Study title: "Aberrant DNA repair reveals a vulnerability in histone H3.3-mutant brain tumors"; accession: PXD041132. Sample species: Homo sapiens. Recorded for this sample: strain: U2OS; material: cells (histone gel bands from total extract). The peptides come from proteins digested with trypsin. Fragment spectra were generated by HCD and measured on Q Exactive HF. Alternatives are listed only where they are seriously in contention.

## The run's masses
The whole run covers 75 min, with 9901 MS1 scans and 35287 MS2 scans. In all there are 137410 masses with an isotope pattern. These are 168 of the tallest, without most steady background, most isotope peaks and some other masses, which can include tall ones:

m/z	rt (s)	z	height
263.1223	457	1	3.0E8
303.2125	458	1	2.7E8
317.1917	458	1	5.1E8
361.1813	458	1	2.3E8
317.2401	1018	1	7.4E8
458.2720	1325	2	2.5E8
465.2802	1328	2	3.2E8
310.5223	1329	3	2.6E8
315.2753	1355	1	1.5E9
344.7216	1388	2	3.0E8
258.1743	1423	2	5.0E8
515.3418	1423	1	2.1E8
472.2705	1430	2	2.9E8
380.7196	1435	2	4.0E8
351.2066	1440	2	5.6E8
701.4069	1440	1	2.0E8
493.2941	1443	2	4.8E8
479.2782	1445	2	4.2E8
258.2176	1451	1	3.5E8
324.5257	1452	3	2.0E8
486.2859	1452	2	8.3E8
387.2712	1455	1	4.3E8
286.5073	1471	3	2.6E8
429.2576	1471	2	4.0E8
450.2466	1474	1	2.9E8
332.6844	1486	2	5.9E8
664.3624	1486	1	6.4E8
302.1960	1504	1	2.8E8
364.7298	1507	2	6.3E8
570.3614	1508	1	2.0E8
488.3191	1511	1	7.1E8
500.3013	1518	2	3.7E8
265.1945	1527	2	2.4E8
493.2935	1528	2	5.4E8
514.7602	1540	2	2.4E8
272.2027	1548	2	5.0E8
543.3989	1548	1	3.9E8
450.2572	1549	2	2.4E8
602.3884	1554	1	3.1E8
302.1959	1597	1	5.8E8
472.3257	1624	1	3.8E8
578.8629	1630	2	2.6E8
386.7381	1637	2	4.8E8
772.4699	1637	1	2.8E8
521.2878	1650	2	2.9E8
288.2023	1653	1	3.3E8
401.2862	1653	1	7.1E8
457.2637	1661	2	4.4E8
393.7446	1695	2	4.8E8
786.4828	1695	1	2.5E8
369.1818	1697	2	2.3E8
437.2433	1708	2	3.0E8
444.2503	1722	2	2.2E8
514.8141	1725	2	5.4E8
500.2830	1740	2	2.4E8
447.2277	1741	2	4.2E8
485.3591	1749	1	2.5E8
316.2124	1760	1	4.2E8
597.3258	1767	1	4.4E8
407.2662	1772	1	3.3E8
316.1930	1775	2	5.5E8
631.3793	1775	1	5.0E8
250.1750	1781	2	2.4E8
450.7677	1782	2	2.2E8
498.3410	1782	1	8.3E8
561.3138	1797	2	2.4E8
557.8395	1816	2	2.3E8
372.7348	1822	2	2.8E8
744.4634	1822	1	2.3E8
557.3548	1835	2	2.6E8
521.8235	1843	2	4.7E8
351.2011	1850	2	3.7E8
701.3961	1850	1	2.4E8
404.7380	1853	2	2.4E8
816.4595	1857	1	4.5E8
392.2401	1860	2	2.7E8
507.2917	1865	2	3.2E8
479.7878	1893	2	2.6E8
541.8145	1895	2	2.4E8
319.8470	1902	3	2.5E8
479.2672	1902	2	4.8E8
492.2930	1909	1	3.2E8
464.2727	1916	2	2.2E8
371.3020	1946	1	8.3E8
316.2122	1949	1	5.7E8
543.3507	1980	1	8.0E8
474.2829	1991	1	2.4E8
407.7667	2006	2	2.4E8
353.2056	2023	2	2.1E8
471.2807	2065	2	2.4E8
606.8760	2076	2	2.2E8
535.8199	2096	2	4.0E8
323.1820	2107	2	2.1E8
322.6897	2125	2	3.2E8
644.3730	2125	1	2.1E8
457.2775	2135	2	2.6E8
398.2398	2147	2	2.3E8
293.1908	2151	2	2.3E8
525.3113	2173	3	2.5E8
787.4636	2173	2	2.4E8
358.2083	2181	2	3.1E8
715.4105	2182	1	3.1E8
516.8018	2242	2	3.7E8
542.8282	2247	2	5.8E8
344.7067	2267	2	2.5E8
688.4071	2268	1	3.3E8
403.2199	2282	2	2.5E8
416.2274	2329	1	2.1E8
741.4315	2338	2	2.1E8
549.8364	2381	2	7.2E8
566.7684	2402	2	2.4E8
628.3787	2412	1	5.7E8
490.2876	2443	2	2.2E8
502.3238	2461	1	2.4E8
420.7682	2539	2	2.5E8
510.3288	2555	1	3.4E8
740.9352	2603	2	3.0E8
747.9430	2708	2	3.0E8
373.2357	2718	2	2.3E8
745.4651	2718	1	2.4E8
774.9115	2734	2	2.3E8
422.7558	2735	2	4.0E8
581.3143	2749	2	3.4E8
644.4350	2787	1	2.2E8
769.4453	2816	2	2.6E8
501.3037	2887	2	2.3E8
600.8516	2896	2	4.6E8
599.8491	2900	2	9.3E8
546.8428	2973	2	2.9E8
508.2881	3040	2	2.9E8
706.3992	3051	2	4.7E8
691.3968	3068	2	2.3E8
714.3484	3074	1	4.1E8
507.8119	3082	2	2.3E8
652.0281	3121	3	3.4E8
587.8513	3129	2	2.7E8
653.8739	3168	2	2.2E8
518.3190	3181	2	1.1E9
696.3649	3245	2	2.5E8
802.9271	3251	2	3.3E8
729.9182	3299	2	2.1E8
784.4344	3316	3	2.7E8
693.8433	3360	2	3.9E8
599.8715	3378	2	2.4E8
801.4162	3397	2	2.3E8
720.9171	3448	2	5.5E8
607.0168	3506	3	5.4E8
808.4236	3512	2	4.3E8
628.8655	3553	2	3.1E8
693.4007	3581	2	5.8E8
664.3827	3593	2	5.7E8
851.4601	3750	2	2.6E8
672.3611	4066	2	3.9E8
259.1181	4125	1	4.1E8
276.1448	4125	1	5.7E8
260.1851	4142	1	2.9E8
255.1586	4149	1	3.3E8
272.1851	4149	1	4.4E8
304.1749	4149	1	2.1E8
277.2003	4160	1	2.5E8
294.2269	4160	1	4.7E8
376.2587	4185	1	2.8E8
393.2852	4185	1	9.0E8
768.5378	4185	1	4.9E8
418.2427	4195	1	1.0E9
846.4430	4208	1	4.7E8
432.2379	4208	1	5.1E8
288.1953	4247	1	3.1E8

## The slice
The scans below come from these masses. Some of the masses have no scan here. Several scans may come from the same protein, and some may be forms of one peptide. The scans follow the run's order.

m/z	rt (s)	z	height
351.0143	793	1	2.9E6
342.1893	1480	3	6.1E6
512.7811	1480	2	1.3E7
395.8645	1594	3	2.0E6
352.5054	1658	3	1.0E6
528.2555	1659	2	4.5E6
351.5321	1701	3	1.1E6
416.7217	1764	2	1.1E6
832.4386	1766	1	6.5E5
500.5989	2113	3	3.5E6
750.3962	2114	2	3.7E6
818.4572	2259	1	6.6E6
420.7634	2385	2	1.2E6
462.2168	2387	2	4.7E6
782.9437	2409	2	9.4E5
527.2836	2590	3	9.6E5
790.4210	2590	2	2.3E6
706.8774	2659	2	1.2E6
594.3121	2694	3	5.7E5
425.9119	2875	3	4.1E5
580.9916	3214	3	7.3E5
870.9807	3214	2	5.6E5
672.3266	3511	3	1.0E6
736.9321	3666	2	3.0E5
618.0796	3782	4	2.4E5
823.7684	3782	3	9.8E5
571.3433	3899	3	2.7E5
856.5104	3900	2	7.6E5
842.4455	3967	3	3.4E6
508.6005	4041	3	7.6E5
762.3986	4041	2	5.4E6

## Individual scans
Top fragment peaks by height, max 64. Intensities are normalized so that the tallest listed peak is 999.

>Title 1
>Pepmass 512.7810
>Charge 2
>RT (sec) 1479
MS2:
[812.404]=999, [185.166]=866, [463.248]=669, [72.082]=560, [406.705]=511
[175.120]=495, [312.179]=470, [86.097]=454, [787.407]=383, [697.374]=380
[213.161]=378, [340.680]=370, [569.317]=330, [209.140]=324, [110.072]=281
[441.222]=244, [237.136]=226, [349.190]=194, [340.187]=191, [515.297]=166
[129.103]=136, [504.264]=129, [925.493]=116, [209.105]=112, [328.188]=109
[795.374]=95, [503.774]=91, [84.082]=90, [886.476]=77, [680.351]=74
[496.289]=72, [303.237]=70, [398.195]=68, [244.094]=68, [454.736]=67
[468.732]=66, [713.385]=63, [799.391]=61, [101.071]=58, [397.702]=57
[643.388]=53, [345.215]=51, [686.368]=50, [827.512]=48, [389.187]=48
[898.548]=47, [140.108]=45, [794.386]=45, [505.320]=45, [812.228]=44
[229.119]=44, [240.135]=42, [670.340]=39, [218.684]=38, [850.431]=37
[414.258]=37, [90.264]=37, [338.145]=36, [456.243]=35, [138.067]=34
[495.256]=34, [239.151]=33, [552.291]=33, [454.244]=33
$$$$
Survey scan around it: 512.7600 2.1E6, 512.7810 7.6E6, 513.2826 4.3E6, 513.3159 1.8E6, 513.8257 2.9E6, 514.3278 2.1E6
Candidate: VLDQKEHR 0.99
Peak identities: 72.08 is Imm-V, 84.08 is Imm-K-NH3, 86.10 is Imm-L/I, 101.07 is Imm-Q, 110.07 is Imm-H, 175.12 is y1+, 185.17 is a2+, 213.16 is b2+, 229.12 is LD internal, 244.09 is DQ internal, 312.18 is y2+, 328.19 is b3+, 340.19 is y5-H2O++, 340.68 is y5-NH3++, 349.19 is y5++, 397.70 is y6-H2O++, 398.20 is y6-NH3++, 406.71 is y6++, 441.22 is y3+, 454.24 is y7-H2O++, 454.74 is y7-NH3++, 456.24 is b4+, 463.25 is y7++, 503.77 is prec-H2O++, 504.26 is prec-NH3++, 552.29 is y4-NH3+, 569.32 is y4+, 680.35 is y5-NH3+, 697.37 is y5+, 713.39 is b6+, 794.39 is y6-H2O+, 795.37 is y6-NH3+, 812.40 is y6+, 925.49 is y7+

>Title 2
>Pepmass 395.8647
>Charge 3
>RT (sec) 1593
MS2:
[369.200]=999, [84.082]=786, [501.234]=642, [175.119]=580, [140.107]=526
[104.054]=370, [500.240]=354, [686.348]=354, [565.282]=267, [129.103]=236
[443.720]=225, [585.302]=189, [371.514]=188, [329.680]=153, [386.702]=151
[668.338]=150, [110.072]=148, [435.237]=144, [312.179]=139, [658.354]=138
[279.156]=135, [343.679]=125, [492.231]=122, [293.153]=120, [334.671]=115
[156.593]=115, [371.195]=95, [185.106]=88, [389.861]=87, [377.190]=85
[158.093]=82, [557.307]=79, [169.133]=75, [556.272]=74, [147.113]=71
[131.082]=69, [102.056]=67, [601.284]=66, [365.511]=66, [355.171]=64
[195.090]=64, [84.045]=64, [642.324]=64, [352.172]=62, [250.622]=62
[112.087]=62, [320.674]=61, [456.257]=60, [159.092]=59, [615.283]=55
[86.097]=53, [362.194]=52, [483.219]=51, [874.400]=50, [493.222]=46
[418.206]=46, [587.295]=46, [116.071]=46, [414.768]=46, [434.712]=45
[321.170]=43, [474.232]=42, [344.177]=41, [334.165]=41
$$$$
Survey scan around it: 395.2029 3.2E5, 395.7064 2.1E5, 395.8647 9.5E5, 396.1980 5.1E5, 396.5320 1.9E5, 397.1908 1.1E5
Candidate: (prop)-KDRETMGHR 0.60; or K(prop)DRETMGHR 0.25
Peak identities (best match): 84.05 is Imm-E-H2O, 84.08 is Imm-K-NH3, 102.06 is Imm-E, 104.05 is Imm-M, 110.07 is Imm-H, 112.09 is Imm-R-NH3, 156.59 is y2++, 158.09 is y1-NH3+, 175.12 is y1+, 185.11 is y3++, 195.09 is GH internal, 250.62 is y4++, 293.15 is b4++, 312.18 is y2+, 334.67 is b5-H2O++, 343.68 is b5++, 352.17 is y3-NH3+, 369.20 is y3+, 389.86 is prec-H2O+++, 434.71 is y7-H2O++, 443.72 is y7++, 456.26 is b3+, 483.22 is y4-NH3+, 492.23 is y8-H2O++, 500.24 is y4+, 501.23 is y8++, 557.31 is a4+, 585.30 is b4+, 601.28 is y5+, 658.35 is a5+, 668.34 is b5-H2O+, 686.35 is b5+

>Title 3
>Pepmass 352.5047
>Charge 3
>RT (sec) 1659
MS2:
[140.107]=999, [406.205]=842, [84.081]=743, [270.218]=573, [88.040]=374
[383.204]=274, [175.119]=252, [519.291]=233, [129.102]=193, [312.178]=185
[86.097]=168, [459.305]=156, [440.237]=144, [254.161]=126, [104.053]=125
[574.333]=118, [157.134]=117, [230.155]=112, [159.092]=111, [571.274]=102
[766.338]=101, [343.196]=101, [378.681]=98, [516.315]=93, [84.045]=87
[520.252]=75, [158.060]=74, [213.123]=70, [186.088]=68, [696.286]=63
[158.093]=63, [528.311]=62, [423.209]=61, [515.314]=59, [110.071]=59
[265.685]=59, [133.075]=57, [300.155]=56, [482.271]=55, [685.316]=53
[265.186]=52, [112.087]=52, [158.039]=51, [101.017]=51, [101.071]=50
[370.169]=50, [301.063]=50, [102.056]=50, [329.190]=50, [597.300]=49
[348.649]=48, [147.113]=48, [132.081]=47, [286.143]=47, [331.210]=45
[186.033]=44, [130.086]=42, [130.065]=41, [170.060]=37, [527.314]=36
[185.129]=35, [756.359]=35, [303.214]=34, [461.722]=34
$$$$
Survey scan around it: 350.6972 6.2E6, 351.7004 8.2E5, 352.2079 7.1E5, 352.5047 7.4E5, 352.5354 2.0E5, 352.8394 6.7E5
Candidate: DK(prop)ANMQHR 0.90
Peak identities: 84.05 is Imm-Q-NH3, 88.04 is a1+, 101.07 is Imm-Q, 104.05 is Imm-M, 110.07 is Imm-H, 112.09 is Imm-R-NH3, 158.09 is y1-NH3+, 175.12 is y1+, 286.14 is y4++, 300.16 is b2+, 312.18 is y2+, 343.20 is a3+, 370.17 is y6-NH3++, 378.68 is y6++, 423.21 is y3-NH3+, 440.24 is y3+, 571.27 is y4+, 685.32 is y5+, 756.36 is y6+

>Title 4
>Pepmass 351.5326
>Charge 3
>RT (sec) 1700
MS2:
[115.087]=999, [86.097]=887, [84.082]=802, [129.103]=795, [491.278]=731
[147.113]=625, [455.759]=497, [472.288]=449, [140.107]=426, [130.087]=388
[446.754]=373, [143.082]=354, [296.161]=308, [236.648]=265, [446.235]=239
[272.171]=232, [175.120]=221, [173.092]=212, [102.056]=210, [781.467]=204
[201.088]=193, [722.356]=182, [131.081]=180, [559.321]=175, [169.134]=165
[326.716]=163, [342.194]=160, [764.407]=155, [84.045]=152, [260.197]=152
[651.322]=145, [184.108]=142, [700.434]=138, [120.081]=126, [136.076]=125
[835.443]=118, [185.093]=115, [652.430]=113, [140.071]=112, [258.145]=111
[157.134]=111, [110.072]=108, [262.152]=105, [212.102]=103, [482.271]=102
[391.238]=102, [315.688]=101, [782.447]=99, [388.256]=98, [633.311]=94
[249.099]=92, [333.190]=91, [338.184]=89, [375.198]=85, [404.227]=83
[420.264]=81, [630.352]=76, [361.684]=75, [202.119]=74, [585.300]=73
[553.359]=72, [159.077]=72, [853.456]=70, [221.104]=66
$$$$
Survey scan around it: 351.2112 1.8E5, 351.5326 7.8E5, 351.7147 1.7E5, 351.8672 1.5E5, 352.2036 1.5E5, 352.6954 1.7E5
Candidate: AAEEVRHLK 0.99
Peak identities: 84.05 is Imm-E-H2O, 84.08 is Imm-K-NH3, 86.10 is Imm-L/I, 102.06 is Imm-E, 110.07 is Imm-H, 115.09 is a2+, 129.10 is y1-H2O+, 130.09 is y1-NH3+, 143.08 is b2+, 147.11 is y1+, 173.09 is AE-CO internal, 201.09 is AE internal, 260.20 is y2+, 326.72 is y5++, 391.24 is y6++, 446.75 is y7-H2O++, 455.76 is y7++, 482.27 is y8-H2O++, 491.28 is y8++, 553.36 is y4+, 652.43 is y5+, 781.47 is y6+

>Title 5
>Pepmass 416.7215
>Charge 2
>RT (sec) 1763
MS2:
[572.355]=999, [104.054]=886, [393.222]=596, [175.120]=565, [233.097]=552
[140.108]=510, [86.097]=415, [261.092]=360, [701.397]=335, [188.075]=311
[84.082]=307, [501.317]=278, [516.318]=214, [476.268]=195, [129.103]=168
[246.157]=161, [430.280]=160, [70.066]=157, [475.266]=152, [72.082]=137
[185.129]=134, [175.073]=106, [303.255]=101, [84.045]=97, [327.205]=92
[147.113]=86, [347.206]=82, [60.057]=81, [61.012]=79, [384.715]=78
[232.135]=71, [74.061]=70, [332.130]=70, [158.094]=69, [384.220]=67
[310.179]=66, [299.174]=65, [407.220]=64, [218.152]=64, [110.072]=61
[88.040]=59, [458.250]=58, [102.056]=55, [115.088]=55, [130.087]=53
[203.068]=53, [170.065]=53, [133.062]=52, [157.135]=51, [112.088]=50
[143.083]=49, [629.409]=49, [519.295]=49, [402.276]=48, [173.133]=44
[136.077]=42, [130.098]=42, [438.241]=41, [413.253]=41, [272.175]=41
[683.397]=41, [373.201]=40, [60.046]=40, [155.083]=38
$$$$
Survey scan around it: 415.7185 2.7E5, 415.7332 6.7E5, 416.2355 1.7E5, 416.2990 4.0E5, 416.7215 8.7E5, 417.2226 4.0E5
Candidate: MEAAK(prop)AR 0.90
Peak identities: 84.05 is Imm-E-H2O, 102.06 is Imm-E, 104.05 is Imm-M, 112.09 is Imm-R-NH3, 115.09 is AA-CO internal, 143.08 is AA internal, 158.09 is y1-NH3+, 175.12 is y1+, 233.10 is a2+, 246.16 is y2+, 261.09 is b2+, 327.21 is AAK(prop) internal, 332.13 is b3+, 413.25 is y3-NH3+, 430.28 is y3+, 501.32 is y4+, 572.36 is y5+, 701.40 is y6+

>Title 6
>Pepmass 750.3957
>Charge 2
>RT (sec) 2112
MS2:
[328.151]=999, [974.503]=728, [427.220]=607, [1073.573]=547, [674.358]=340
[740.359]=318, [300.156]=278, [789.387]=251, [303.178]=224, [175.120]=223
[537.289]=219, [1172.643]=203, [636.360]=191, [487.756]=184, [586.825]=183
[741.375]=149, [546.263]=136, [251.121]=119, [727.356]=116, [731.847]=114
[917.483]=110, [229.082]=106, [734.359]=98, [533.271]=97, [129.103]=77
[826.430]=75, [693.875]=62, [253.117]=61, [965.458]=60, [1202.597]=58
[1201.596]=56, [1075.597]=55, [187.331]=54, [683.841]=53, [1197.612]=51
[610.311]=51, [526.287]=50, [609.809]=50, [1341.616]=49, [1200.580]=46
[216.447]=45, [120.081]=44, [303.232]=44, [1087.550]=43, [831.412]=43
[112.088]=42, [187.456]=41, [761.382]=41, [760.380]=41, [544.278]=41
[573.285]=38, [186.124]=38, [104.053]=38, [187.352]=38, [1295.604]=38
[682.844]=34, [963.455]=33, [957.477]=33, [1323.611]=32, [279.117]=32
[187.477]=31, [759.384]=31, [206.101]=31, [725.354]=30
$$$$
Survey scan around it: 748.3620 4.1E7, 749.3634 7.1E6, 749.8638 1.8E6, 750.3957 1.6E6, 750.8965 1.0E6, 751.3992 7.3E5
Candidate: (ac)-ADVVVGKDKGGEQR 0.99
Peak identities: 112.09 is Imm-R-NH3, 175.12 is y1+, 186.12 is GK internal, 229.08 is b2+, 300.16 is a3+, 303.18 is y2+, 328.15 is b3+, 427.22 is b4+, 487.76 is y9++, 526.29 is b5+, 537.29 is y10++, 546.26 is y5+, 586.83 is y11++, 636.36 is y12++, 674.36 is y6+, 693.88 is y13++, 789.39 is y7+, 826.43 is b8+, 917.48 is y8+, 957.48 is y9-NH3+, 974.50 is y9+, 1073.57 is y10+, 1172.64 is y11+, 1197.61 is b12+

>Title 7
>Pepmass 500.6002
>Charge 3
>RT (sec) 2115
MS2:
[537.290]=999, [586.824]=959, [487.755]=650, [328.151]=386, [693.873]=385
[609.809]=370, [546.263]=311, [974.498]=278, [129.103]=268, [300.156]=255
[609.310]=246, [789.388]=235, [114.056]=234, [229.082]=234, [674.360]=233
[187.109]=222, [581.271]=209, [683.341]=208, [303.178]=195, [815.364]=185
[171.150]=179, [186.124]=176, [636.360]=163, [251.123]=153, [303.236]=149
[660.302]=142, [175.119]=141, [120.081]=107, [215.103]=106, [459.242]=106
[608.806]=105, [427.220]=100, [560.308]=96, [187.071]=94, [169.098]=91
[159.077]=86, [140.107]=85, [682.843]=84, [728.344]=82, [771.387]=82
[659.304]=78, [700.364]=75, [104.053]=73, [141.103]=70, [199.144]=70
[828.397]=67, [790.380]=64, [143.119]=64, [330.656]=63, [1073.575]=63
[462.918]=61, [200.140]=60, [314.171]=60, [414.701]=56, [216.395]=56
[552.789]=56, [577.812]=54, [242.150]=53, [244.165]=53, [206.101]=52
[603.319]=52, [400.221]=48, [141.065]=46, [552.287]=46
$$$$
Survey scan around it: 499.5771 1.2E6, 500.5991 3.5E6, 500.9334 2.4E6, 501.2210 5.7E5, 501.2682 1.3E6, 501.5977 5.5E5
Same neutral mass as scan 6, in a different charge state and at about the same time. Shared peaks include that scan's y7+, y9+, y9++, y10+, y10++, y11++, y12++ and y13++.
Candidate: (ac)-ADVVVGKDKGGEQR 0.99
Peak identities: 114.06 is b1+, 159.08 is GE-CO internal, 171.15 is VV-CO internal, 175.12 is y1+, 186.12 is GK internal, 187.07 is GE internal, 187.11 is DV-CO internal, 199.14 is VV internal, 215.10 is DV internal, 229.08 is b2+, 300.16 is a3+, 303.18 is y2+, 314.17 is DVV internal, 328.15 is b3+, 400.22 is VGKD internal, 427.22 is b4+, 459.24 is y8++, 462.92 is y13+++, 487.76 is y9++, 537.29 is y10++, 546.26 is y5+, 586.82 is y11++, 636.36 is y12++, 674.36 is y6+, 693.87 is y13++, 789.39 is y7+, 974.50 is y9+, 1073.58 is y10+

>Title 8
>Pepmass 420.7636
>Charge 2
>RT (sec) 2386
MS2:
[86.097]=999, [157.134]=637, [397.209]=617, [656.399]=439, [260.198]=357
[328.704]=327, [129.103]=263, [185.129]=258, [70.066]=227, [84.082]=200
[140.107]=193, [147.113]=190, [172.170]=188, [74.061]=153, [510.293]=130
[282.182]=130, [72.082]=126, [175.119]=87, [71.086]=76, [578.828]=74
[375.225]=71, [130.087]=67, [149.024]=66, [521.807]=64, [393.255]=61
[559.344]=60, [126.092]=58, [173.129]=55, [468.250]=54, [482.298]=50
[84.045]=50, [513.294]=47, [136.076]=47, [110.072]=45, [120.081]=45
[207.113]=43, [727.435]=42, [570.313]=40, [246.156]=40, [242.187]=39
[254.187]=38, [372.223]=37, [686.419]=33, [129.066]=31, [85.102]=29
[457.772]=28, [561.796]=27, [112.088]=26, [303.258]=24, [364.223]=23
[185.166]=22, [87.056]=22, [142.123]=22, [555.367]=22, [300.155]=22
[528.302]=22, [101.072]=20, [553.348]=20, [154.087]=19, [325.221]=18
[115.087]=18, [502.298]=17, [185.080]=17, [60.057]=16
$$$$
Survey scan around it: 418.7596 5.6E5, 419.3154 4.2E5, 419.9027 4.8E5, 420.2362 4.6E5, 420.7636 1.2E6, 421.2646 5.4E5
Candidate: LAPK(prop)DIK 0.90
Peak identities: 70.07 is Imm-P, 84.08 is Imm-K-NH3, 86.10 is Imm-L/I, 129.10 is y1-H2O+, 130.09 is y1-NH3+, 147.11 is y1+, 157.13 is a2+, 185.13 is b2+, 242.19 is y2-H2O+, 254.19 is a3+, 260.20 is y2+, 282.18 is b3+, 300.16 is K(prop)D internal, 328.70 is y5++, 364.22 is y6++, 375.23 is y3+, 397.21 is PK(prop)D internal, 468.25 is APK(prop)D internal, 510.29 is PK(prop)DI internal, 559.34 is y4+, 656.40 is y5+, 727.44 is y6+

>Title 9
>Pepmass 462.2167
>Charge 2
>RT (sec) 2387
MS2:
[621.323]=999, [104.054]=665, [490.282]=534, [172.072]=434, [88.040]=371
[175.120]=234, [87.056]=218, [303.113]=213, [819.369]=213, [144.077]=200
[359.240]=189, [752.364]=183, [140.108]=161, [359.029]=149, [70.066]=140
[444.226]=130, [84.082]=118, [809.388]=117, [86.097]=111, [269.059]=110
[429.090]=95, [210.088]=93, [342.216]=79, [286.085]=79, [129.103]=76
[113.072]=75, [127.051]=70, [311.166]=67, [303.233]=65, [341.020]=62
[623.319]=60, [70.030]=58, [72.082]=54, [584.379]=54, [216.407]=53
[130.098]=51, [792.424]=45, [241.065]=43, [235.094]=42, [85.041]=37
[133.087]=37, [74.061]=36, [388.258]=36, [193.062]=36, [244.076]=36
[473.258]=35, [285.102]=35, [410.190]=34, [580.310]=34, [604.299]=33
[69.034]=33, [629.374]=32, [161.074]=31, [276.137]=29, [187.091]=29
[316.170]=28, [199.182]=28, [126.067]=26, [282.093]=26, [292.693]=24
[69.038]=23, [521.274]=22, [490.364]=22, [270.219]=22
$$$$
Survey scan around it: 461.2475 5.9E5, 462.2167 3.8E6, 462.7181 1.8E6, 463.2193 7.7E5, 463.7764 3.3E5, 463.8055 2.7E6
Candidate: NGMMMK(prop)R 0.90
Peak identities: 87.06 is a1+, 104.05 is Imm-M, 144.08 is a2+, 172.07 is b2+, 175.12 is y1+, 285.10 is b3-H2O+, 286.09 is b3-NH3+, 303.11 is b3+, 311.17 is y4++, 316.17 is MK(prop) internal, 342.22 is y2-NH3+, 359.24 is y2+, 473.26 is y3-NH3+, 490.28 is y3+, 604.30 is y4-NH3+, 621.32 is y4+, 752.36 is y5+, 809.39 is y6+

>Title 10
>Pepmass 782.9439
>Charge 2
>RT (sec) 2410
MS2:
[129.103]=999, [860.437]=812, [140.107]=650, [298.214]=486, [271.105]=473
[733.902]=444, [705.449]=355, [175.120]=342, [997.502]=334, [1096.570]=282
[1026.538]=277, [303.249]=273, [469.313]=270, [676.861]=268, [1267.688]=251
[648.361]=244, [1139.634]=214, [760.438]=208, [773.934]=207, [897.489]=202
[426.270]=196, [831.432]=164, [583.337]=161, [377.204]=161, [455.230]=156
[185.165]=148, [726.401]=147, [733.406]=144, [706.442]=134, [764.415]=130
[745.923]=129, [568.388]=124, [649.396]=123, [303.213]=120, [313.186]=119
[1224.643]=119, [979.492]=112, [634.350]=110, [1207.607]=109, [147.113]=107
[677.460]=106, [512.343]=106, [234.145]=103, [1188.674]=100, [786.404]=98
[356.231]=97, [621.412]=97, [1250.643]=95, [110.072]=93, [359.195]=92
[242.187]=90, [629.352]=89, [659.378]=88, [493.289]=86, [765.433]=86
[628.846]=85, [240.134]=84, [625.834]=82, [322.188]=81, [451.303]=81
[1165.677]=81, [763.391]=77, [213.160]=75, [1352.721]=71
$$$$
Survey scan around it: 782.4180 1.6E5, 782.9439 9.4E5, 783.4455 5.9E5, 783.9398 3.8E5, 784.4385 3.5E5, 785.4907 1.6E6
Candidate: LK(prop)QIEHTLNEKR 0.90
Peak identities: 110.07 is Imm-H, 175.12 is y1+, 298.21 is b2+, 303.21 is y2+, 426.27 is b3+, 625.83 is y10-NH3++, 634.35 is y10++, 659.38 is y5+, 726.40 is y11++, 760.44 is y6+, 773.93 is prec-H2O++, 897.49 is y7+, 1026.54 is y8+, 1139.63 is y9+, 1250.64 is y10-NH3+, 1267.69 is y10+

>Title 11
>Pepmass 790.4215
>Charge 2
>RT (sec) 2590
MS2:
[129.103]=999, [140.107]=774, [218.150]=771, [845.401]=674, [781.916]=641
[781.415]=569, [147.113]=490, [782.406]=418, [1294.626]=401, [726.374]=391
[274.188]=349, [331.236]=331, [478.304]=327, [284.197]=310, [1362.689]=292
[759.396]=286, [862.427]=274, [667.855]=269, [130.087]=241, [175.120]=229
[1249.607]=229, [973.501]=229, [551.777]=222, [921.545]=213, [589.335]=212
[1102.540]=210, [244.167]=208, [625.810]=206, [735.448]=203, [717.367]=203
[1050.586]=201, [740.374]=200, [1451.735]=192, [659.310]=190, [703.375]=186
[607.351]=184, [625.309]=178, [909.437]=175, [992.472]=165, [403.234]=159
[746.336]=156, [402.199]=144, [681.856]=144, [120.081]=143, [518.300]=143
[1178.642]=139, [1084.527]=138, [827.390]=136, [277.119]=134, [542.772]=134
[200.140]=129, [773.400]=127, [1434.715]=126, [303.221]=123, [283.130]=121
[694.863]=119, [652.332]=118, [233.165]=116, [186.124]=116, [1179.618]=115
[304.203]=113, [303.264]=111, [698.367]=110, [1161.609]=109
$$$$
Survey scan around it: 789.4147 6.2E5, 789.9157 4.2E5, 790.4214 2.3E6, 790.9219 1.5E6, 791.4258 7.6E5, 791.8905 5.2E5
Candidate: KGSEQESVKEFLAK 0.99
Peak identities: 120.08 is Imm-F, 129.10 is y1-H2O+, 130.09 is y1-NH3+, 147.11 is y1+, 186.12 is b2+, 200.14 is y2-H2O+, 218.15 is y2+, 277.12 is EF internal, 331.24 is y3+, 402.20 is b4+, 478.30 is y4+, 518.30 is KEFL internal, 542.77 is b10-H2O++, 551.78 is b10++, 589.34 is y5-H2O+, 607.35 is y5+, 625.31 is b11++, 625.81 is b11++ isotope, 659.31 is b6+, 681.86 is b12++, 717.37 is b13++, 726.37 is y13++, 735.45 is y6+, 746.34 is b7+, 781.42 is prec-H2O++, 781.92 is prec-NH3++, 827.39 is b8-H2O+, 845.40 is b8+, 921.55 is y8+, 973.50 is b9+, 1050.59 is y9+, 1084.53 is b10-H2O+, 1102.54 is b10+, 1161.61 is y10-NH3+, 1178.64 is y10+, 1249.61 is b11+, 1362.69 is b12+, 1434.72 is y13-NH3+, 1451.74 is y13+

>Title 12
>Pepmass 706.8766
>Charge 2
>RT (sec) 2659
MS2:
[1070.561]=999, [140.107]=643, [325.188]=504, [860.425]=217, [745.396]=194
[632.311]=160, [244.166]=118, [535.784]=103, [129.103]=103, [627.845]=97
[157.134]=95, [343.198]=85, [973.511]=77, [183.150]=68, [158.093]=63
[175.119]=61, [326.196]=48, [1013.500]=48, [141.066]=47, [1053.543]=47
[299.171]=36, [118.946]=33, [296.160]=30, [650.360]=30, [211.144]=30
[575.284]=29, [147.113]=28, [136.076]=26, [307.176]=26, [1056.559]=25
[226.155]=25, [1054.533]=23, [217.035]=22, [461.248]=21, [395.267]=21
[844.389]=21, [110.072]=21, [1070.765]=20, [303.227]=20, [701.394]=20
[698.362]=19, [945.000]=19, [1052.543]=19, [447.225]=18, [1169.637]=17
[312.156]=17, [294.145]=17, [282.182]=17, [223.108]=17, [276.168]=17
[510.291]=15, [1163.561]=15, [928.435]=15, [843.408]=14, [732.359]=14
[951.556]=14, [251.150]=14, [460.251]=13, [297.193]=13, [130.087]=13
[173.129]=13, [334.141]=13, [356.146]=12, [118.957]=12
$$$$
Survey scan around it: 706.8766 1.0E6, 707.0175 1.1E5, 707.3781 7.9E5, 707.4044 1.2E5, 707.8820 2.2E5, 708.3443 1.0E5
Candidate: GTK(prop)PIDLGNGQTR 0.90
Peak identities: 141.07 is b2-H2O+, 158.09 is y1-NH3+, 175.12 is y1+, 183.15 is PI-CO internal, 211.14 is PI internal, 276.17 is y2+, 282.18 is K(prop)P internal, 325.19 is b3-H2O+, 343.20 is b3+, 395.27 is K(prop)PI internal, 461.25 is y4+, 510.29 is K(prop)PID internal, 535.78 is y10++, 627.85 is y11++, 632.31 is y6+, 698.36 is prec-NH3++, 745.40 is y7+, 860.43 is y8+, 973.51 is y9+, 1052.54 is y10-H2O+, 1053.54 is y10-NH3+, 1070.56 is y10+

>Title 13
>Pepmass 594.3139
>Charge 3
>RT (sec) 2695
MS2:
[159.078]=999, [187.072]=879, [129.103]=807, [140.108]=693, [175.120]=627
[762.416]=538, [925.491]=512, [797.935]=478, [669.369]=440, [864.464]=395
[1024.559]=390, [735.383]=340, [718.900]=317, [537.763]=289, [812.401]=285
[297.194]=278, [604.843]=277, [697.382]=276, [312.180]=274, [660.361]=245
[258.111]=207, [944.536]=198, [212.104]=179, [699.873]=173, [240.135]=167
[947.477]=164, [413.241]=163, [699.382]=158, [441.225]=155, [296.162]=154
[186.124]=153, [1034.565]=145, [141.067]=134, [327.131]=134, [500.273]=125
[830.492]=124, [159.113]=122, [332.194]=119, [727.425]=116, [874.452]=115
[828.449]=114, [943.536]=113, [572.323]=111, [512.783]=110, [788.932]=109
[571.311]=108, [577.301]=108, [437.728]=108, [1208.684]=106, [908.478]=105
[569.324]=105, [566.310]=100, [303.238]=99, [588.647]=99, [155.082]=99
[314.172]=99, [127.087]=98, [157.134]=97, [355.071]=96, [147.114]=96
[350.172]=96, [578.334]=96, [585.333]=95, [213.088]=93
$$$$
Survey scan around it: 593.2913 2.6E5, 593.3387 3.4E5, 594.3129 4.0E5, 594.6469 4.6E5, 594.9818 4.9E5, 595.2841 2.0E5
Compared with scan 1, the neutral mass is about 756.37 Da heavier. Shared peaks include scan 1's y1+, y2+, y3+, y4+, y5+, y6+ and y7+.
Candidate: DAASVEK(prop)VLDQKEHR 0.90
Peak identities: 159.08 is a2+, 175.12 is y1+, 187.07 is b2+, 258.11 is b3+, 296.16 is EK(prop)-H2O internal, 312.18 is y2+, 314.17 is EK(prop) internal, 327.13 is b4-H2O+, 413.24 is VEK(prop) internal, 441.23 is y3+, 500.27 is SVEK(prop) internal, 512.78 is y8++, 569.32 is y4+, 604.84 is y9++, 660.36 is y10-H2O++, 669.37 is y10++, 697.38 is y5+, 718.90 is y11++, 735.38 is b13++, 762.42 is y12++, 788.93 is y13-H2O++, 797.94 is y13++, 812.40 is y6+, 925.49 is y7+, 1024.56 is y8+, 1208.68 is y9+

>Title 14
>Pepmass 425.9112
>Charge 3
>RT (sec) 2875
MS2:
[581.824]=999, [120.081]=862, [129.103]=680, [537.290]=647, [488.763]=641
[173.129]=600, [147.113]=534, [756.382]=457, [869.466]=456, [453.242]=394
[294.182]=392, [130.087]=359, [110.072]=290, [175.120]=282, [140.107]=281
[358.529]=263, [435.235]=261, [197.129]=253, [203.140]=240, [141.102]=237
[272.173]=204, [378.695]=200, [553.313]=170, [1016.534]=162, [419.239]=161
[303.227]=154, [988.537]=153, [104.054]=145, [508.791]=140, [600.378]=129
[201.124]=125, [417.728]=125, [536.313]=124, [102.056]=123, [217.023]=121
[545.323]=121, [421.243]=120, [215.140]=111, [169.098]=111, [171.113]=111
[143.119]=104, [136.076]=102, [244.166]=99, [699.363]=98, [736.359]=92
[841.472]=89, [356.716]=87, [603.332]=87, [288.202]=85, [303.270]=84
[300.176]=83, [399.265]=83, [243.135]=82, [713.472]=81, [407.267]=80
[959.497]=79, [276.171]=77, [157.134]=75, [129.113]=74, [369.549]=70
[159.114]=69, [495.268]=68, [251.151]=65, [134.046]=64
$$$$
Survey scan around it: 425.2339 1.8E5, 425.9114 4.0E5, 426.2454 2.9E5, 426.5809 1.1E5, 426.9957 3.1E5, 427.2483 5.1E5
Candidate: IGHRYIEIFK 0.95
Peak identities: 102.06 is Imm-E, 110.07 is Imm-H, 120.08 is Imm-F, 129.10 is y1-H2O+, 129.11 is Imm-R, 130.09 is y1-NH3+, 136.08 is Imm-Y, 143.12 is a2+, 147.11 is y1+, 171.11 is b2+, 276.17 is y2-H2O+, 294.18 is y2+, 407.27 is y3+, 435.24 is b7++, 536.31 is y4+, 553.31 is y8++, 581.82 is y9++, 841.47 is a7+, 869.47 is b7+

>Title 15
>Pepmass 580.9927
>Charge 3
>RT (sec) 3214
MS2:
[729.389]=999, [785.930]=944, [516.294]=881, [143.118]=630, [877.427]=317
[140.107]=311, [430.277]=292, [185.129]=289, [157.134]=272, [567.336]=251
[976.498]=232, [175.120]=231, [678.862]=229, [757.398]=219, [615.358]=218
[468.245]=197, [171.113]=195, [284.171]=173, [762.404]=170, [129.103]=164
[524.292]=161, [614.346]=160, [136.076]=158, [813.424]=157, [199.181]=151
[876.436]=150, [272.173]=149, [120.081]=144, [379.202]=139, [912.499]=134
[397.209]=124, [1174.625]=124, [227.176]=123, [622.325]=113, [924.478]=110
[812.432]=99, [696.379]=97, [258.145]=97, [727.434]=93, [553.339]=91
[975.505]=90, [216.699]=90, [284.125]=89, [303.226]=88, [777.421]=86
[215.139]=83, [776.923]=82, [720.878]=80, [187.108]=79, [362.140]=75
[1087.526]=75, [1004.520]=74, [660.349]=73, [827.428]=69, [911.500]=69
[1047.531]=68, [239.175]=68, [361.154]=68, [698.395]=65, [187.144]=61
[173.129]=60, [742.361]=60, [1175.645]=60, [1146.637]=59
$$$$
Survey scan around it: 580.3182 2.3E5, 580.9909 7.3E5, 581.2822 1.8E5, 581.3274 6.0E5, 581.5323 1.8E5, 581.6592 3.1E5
Candidate: GLLTIRYPMEHGVVR 0.99
Peak identities: 136.08 is Imm-Y, 143.12 is a2+, 171.11 is b2+, 175.12 is y1+, 187.14 is LT-CO internal, 199.18 is LL-CO internal, 215.14 is LT internal, 227.18 is LL internal, 284.17 is y5++, 430.28 is y4+, 524.29 is y13+++, 567.34 is y5+, 622.33 is y10++, 678.86 is y11++, 696.38 is y6+, 720.88 is y12-NH3++, 729.39 is y12++, 776.92 is y13-H2O++, 777.42 is y13-NH3++, 785.93 is y13++, 827.43 is y7+, 924.48 is y8+, 1087.53 is y9+, 1146.64 is a10+, 1174.63 is b10+

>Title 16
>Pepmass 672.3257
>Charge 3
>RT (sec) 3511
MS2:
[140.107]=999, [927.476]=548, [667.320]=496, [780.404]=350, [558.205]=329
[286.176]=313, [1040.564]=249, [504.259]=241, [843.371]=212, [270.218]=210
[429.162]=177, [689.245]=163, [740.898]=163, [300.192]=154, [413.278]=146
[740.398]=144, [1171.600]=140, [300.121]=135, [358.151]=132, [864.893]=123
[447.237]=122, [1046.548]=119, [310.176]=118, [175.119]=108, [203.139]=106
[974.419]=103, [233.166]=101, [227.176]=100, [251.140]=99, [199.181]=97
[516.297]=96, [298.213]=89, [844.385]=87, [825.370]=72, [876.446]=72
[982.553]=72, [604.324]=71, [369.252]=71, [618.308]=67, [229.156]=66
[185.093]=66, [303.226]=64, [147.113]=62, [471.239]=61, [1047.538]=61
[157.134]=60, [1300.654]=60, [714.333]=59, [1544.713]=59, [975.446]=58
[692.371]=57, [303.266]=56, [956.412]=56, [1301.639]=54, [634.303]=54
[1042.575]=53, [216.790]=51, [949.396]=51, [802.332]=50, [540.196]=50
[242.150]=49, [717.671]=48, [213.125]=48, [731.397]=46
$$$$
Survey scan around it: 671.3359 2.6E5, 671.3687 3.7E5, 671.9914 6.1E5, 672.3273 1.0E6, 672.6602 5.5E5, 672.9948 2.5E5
Candidate: TK(prop)PSDEEMLFIYGHYK as its M+1 isotope 0.90
Peak identities: 147.11 is y1+, 185.09 is PS internal, 286.18 is b2+, 300.12 is PSD internal, 310.18 is y2+, 358.15 is YGH internal, 429.16 is PSDE internal, 447.24 is y3+, 471.24 is IYGH internal, 504.26 is y4+, 558.21 is PSDEE internal, 667.32 is y5+, 689.25 is PSDEEM internal, 714.33 is b6+, 780.40 is y6+, 825.37 is b7-H2O+, 843.37 is b7+, 844.39 is b14-NH3++, 864.89 is y14++, 927.48 is y7+, 956.41 is b8-H2O+, 974.42 is b8+, 1040.56 is y8+, 1171.60 is y9+, 1300.65 is y10+, 1544.71 is y12+

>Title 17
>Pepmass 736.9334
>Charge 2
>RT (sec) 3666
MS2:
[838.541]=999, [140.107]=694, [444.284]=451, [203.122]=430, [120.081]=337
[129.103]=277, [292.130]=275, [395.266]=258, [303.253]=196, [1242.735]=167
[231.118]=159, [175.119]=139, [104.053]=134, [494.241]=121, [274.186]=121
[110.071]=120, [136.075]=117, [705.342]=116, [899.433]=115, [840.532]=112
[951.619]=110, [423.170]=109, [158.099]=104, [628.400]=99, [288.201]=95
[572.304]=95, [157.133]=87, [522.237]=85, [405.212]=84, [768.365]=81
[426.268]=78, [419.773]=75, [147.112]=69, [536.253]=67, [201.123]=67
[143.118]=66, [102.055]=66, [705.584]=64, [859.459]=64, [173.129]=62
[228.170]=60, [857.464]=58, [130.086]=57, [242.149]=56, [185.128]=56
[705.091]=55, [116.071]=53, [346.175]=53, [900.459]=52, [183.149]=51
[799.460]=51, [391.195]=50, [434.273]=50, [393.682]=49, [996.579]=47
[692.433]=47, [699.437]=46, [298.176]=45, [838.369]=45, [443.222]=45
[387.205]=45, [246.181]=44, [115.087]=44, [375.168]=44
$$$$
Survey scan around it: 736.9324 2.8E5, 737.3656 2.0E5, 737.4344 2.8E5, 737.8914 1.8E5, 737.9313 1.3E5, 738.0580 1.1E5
Candidate: MVSGFIPLK(prop)PTVK 0.90
Peak identities: 104.05 is Imm-M, 120.08 is Imm-F, 129.10 is y1-H2O+, 130.09 is y1-NH3+, 147.11 is y1+, 173.13 is TV-CO internal, 201.12 is TV internal, 203.12 is a2+, 228.17 is y2-H2O+, 231.12 is b2+, 246.18 is y2+, 292.13 is SGF internal, 298.18 is PTV internal, 375.17 is b4+, 391.20 is VSGF internal, 395.27 is PLK(prop) internal, 405.21 is SGFI internal, 419.77 is y7++, 426.27 is y4-H2O+, 444.28 is y4+, 494.24 is a5+, 522.24 is b5+, 628.40 is y5+, 692.43 is PLK(prop)PTV internal, 838.54 is y7+, 951.62 is y8+, 1242.74 is y11+

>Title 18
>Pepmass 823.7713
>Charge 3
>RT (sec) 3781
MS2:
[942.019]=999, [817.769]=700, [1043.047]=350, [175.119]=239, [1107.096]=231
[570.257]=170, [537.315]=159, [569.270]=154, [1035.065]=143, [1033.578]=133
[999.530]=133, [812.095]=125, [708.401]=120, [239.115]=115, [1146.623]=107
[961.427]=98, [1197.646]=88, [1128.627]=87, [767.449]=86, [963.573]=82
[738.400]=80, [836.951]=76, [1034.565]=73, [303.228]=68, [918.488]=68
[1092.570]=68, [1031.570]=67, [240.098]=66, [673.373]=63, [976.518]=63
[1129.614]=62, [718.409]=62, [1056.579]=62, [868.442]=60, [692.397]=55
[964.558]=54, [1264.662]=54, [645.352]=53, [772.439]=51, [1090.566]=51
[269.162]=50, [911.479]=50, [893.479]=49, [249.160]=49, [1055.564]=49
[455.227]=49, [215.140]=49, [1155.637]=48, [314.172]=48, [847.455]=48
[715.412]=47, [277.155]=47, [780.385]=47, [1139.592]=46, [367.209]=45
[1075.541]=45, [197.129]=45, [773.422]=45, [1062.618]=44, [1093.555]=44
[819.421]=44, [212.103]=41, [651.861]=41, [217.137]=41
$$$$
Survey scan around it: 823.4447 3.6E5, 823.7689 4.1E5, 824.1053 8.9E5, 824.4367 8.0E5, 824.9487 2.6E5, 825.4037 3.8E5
Candidate: QQKSDPIQEIRDLAEITTLDR 0.99
Peak identities: 175.12 is y1+, 197.13 is IT-H2O internal, 215.14 is IT internal, 239.12 is b2-H2O+, 240.10 is b2-NH3+, 314.17 is LAE internal, 367.21 is b3-H2O+, 455.23 is b4-NH3+, 569.27 is b5-H2O+, 570.26 is b5-NH3+, 651.86 is y11++, 708.40 is y12++, 718.41 is y6+, 738.40 is y19+++, 780.39 is b7-NH3+, 817.77 is prec-H2O+++, 836.95 is y14++, 847.46 is y7+, 893.48 is y15++, 918.49 is y8+, 942.02 is y16++, 999.53 is y17++, 1031.57 is y9+, 1043.05 is y18++, 1090.57 is b19++, 1107.10 is y19++, 1139.59 is b20-NH3++, 1146.62 is y10+

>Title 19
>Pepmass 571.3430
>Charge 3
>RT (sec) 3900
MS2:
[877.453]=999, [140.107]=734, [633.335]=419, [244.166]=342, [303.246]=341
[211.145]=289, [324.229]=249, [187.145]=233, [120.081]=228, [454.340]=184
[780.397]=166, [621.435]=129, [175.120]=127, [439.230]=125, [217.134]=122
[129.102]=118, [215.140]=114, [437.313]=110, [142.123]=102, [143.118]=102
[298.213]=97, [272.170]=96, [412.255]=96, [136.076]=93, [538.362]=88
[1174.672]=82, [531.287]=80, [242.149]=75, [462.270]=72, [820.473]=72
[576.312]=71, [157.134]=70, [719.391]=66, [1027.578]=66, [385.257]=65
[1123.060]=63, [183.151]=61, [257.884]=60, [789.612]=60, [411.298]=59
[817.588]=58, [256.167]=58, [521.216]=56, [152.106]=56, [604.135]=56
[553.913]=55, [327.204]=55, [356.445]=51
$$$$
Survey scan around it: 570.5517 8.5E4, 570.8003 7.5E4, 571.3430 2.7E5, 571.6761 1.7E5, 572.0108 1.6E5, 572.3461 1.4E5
Candidate: LTPLILK(prop)PFGNSISR 0.90
Peak identities: 120.08 is Imm-F, 175.12 is y1+, 187.15 is a2+, 215.14 is b2+, 324.23 is PLI internal, 411.30 is ILK(prop) internal, 437.31 is PLIL internal, 439.23 is y8++, 462.27 is y4+, 531.29 is y9++, 538.36 is b5+, 576.31 is y5+, 621.44 is PLILK(prop) internal, 633.34 is y6+, 780.40 is y7+, 877.45 is y8+, 1174.67 is y10+

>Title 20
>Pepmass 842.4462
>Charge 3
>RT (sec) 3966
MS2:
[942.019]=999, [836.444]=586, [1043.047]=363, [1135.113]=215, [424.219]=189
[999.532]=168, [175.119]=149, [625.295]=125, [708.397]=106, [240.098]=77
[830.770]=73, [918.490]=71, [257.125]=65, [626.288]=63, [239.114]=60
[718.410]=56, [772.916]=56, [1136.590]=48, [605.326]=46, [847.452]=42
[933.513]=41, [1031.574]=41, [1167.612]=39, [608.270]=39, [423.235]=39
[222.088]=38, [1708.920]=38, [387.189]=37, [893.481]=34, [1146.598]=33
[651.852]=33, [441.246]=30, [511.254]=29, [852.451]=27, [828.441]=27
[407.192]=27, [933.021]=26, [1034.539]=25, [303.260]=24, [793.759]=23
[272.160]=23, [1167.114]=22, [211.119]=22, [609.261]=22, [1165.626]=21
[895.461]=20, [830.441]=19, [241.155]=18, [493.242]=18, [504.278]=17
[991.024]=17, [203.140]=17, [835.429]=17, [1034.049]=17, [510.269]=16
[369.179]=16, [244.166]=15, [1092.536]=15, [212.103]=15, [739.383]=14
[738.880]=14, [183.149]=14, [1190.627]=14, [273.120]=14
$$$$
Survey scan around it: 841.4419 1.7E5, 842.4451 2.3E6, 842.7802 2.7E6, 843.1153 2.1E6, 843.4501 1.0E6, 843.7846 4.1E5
Compared with scan 18, this peptide measures about 56.02 Da heavier. Shared peaks include scan 18's y8+, y9+, y10+, y11++, y12++, y16++, y17++ and y18++. Shifted by that mass, divided by the ion's charge: scan 18's y19++ to 1135.11.
Candidate: QQK(prop)SDPIQEIRDLAEITTLDR 0.90
Peak identities: 175.12 is y1+, 239.11 is b2-H2O+, 240.10 is b2-NH3+, 244.17 is K(prop)S-CO internal, 257.13 is b2+, 272.16 is K(prop)S internal, 273.12 is y2-NH3+, 369.18 is K(prop)SD-H2O internal, 387.19 is K(prop)SD internal, 423.24 is b3-H2O+, 424.22 is b3-NH3+, 441.25 is b3+, 504.28 is y4+, 510.27 is b4-H2O+, 511.25 is b4-NH3+, 605.33 is y5+, 625.30 is b5-H2O+, 651.85 is y11++, 708.40 is y12++, 718.41 is y6+, 738.88 is b12-H2O++, 739.38 is b12-H2O++ isotope, 772.92 is y13++, 828.44 is y14-NH3++, 835.43 is b7-H2O+, 836.44 is prec-H2O+++, 847.45 is y7+, 895.46 is b15-H2O++, 918.49 is y8+, 942.02 is y16++, 991.02 is y17-NH3++, 999.53 is y17++, 1031.57 is y9+, 1034.05 is y18-H2O++, 1034.54 is y18-NH3++, 1043.05 is y18++, 1092.54 is b9-H2O+, 1135.11 is y19++, 1146.60 is y10+, 1167.11 is b20-H2O++, 1167.61 is b20-H2O++ isotope, 1190.63 is y20-NH3++

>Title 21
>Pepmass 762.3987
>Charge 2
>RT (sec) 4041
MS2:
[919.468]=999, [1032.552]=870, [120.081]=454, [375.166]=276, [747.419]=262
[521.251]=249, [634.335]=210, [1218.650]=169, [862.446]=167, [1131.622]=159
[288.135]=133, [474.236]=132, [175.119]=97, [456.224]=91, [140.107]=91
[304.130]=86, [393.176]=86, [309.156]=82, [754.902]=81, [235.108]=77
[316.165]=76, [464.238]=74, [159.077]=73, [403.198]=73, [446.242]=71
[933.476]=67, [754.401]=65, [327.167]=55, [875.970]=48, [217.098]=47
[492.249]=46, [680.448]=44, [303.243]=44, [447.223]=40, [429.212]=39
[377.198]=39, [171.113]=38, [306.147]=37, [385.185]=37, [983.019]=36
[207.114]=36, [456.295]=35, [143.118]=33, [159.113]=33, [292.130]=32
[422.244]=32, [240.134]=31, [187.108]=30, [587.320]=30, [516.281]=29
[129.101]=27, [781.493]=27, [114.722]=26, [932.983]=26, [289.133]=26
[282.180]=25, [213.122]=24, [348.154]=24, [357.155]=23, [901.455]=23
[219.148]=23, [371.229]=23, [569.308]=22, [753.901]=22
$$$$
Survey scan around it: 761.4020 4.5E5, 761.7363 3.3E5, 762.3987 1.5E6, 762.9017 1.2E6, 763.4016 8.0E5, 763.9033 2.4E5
Candidate: ASFSVLGDILGSAMR 0.99
Peak identities: 120.08 is Imm-F, 143.12 is LG-CO internal, 159.08 is b2+, 159.11 is SV-CO internal, 171.11 is LG internal, 175.12 is y1+, 187.11 is SV internal, 207.11 is SF-CO internal, 217.10 is SF-H2O internal, 235.11 is SF internal, 288.14 is b3-H2O+, 289.13 is y2-NH3+, 306.15 is b3+, 371.23 is ILGS internal, 375.17 is b4-H2O+, 377.20 is y3+, 393.18 is b4+, 474.24 is b5-H2O+, 492.25 is b5+, 521.25 is y5+, 587.32 is b6-H2O+, 634.34 is y6+, 747.42 is y7+, 862.45 is y8+, 901.46 is y9-H2O+, 919.47 is y9+, 1032.55 is y10+, 1131.62 is y11+

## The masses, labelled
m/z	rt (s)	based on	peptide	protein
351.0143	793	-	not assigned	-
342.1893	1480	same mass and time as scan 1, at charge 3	VLDQKEHR	HNRNPAB (or a close relative)
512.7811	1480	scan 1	VLDQKEHR	HNRNPAB (or a close relative)
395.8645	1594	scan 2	(prop)-KDRETMGHR (site uncertain)	HNRNPH1 (or a close relative)
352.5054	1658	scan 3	DK(prop)ANMQHR	HNRNPH1 (or a close relative)
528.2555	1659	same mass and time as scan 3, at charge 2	DK(prop)ANMQHR	HNRNPH1 (or a close relative)
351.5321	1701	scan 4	AAEEVRHLK	DBI
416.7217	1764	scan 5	MEAAK(prop)AR	SCRN2
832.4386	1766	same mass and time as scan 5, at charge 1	MEAAK(prop)AR	SCRN2
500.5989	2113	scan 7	(ac)-ADVVVGKDKGGEQR	CHRAC1
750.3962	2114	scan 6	(ac)-ADVVVGKDKGGEQR	CHRAC1
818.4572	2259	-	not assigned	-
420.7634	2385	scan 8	LAPK(prop)DIK	ACTR1B
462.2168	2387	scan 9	NGMMMK(prop)R	ERP44
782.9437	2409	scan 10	LK(prop)QIEHTLNEKR	PRKACA (or a close relative)
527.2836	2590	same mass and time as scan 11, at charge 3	KGSEQESVKEFLAK	PRKACA
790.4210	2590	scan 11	KGSEQESVKEFLAK	PRKACA
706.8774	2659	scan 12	GTK(prop)PIDLGNGQTR	FAH
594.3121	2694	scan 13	DAASVEK(prop)VLDQKEHR	HNRNPAB (or a close relative)
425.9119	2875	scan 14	IGHRYIEIFK	HNRNPH1 (or a close relative)
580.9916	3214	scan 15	GLLTIRYPMEHGVVR	ACTR1B
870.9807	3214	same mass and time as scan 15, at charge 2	GLLTIRYPMEHGVVR	ACTR1B
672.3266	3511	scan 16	TK(prop)PSDEEMLFIYGHYK as its M+1 isotope	DBI
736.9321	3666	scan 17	MVSGFIPLK(prop)PTVK	A2M of Bos taurus (or a close relative), a contaminant
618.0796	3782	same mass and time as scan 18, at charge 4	QQKSDPIQEIRDLAEITTLDR	ERP44
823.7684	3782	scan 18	QQKSDPIQEIRDLAEITTLDR	ERP44
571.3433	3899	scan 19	LTPLILK(prop)PFGNSISR	LBR
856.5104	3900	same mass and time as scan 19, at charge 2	LTPLILK(prop)PFGNSISR	LBR
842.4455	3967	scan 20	QQK(prop)SDPIQEIRDLAEITTLDR	ERP44
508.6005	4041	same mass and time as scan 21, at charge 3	ASFSVLGDILGSAMR	A2M of Bos taurus, a contaminant
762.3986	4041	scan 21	ASFSVLGDILGSAMR	A2M of Bos taurus, a contaminant

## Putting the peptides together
- Scans 1 and 13: 2 peptides of Isoform 3 of Heterogeneous nuclear ribonucleoprotein A/B (HNRNPAB, Q99729-3). These scans cover residues 120-134 of its 285 residues. Each could also come from a close relative.
- Scans 2, 3 and 14: 3 peptides of Heterogeneous nuclear ribonucleoprotein H (HNRNPH1, P31943). These scans cover residues 73-81, 176-185 and 348-355 of its 449 residues. Each could also come from a close relative.
- Scans 4 and 16: 2 peptides of Acyl-CoA-binding protein (DBI, P07108). These scans cover residues 9-33 of its 87 residues.
- Scans 8 and 15: 2 peptides of Beta-centractin (ACTR1B, P42025). These scans cover residues 67-81 and 321-327 of its 376 residues.
- Scans 9, 18 and 20: 2 peptides of Endoplasmic reticulum resident protein 44 (ERP44, Q9BS26). These scans cover residues 115-121 and 138-158 of its 406 residues.
- Scans 10 and 11: 2 peptides of cAMP-dependent protein kinase catalytic subunit alpha (PRKACA, P17612). These scans cover residues 9-22 and 83-94 of its 351 residues. 1 of the peptides could also come from a close relative.
- Scans 17 and 21: 2 peptides of Alpha-2-macroglobulin (A2M, Q7SIH1, Bos taurus), a common contaminant. These scans cover residues 983-997 and 1422-1434 of its 1510 residues. 1 of the peptides could also come from a close relative.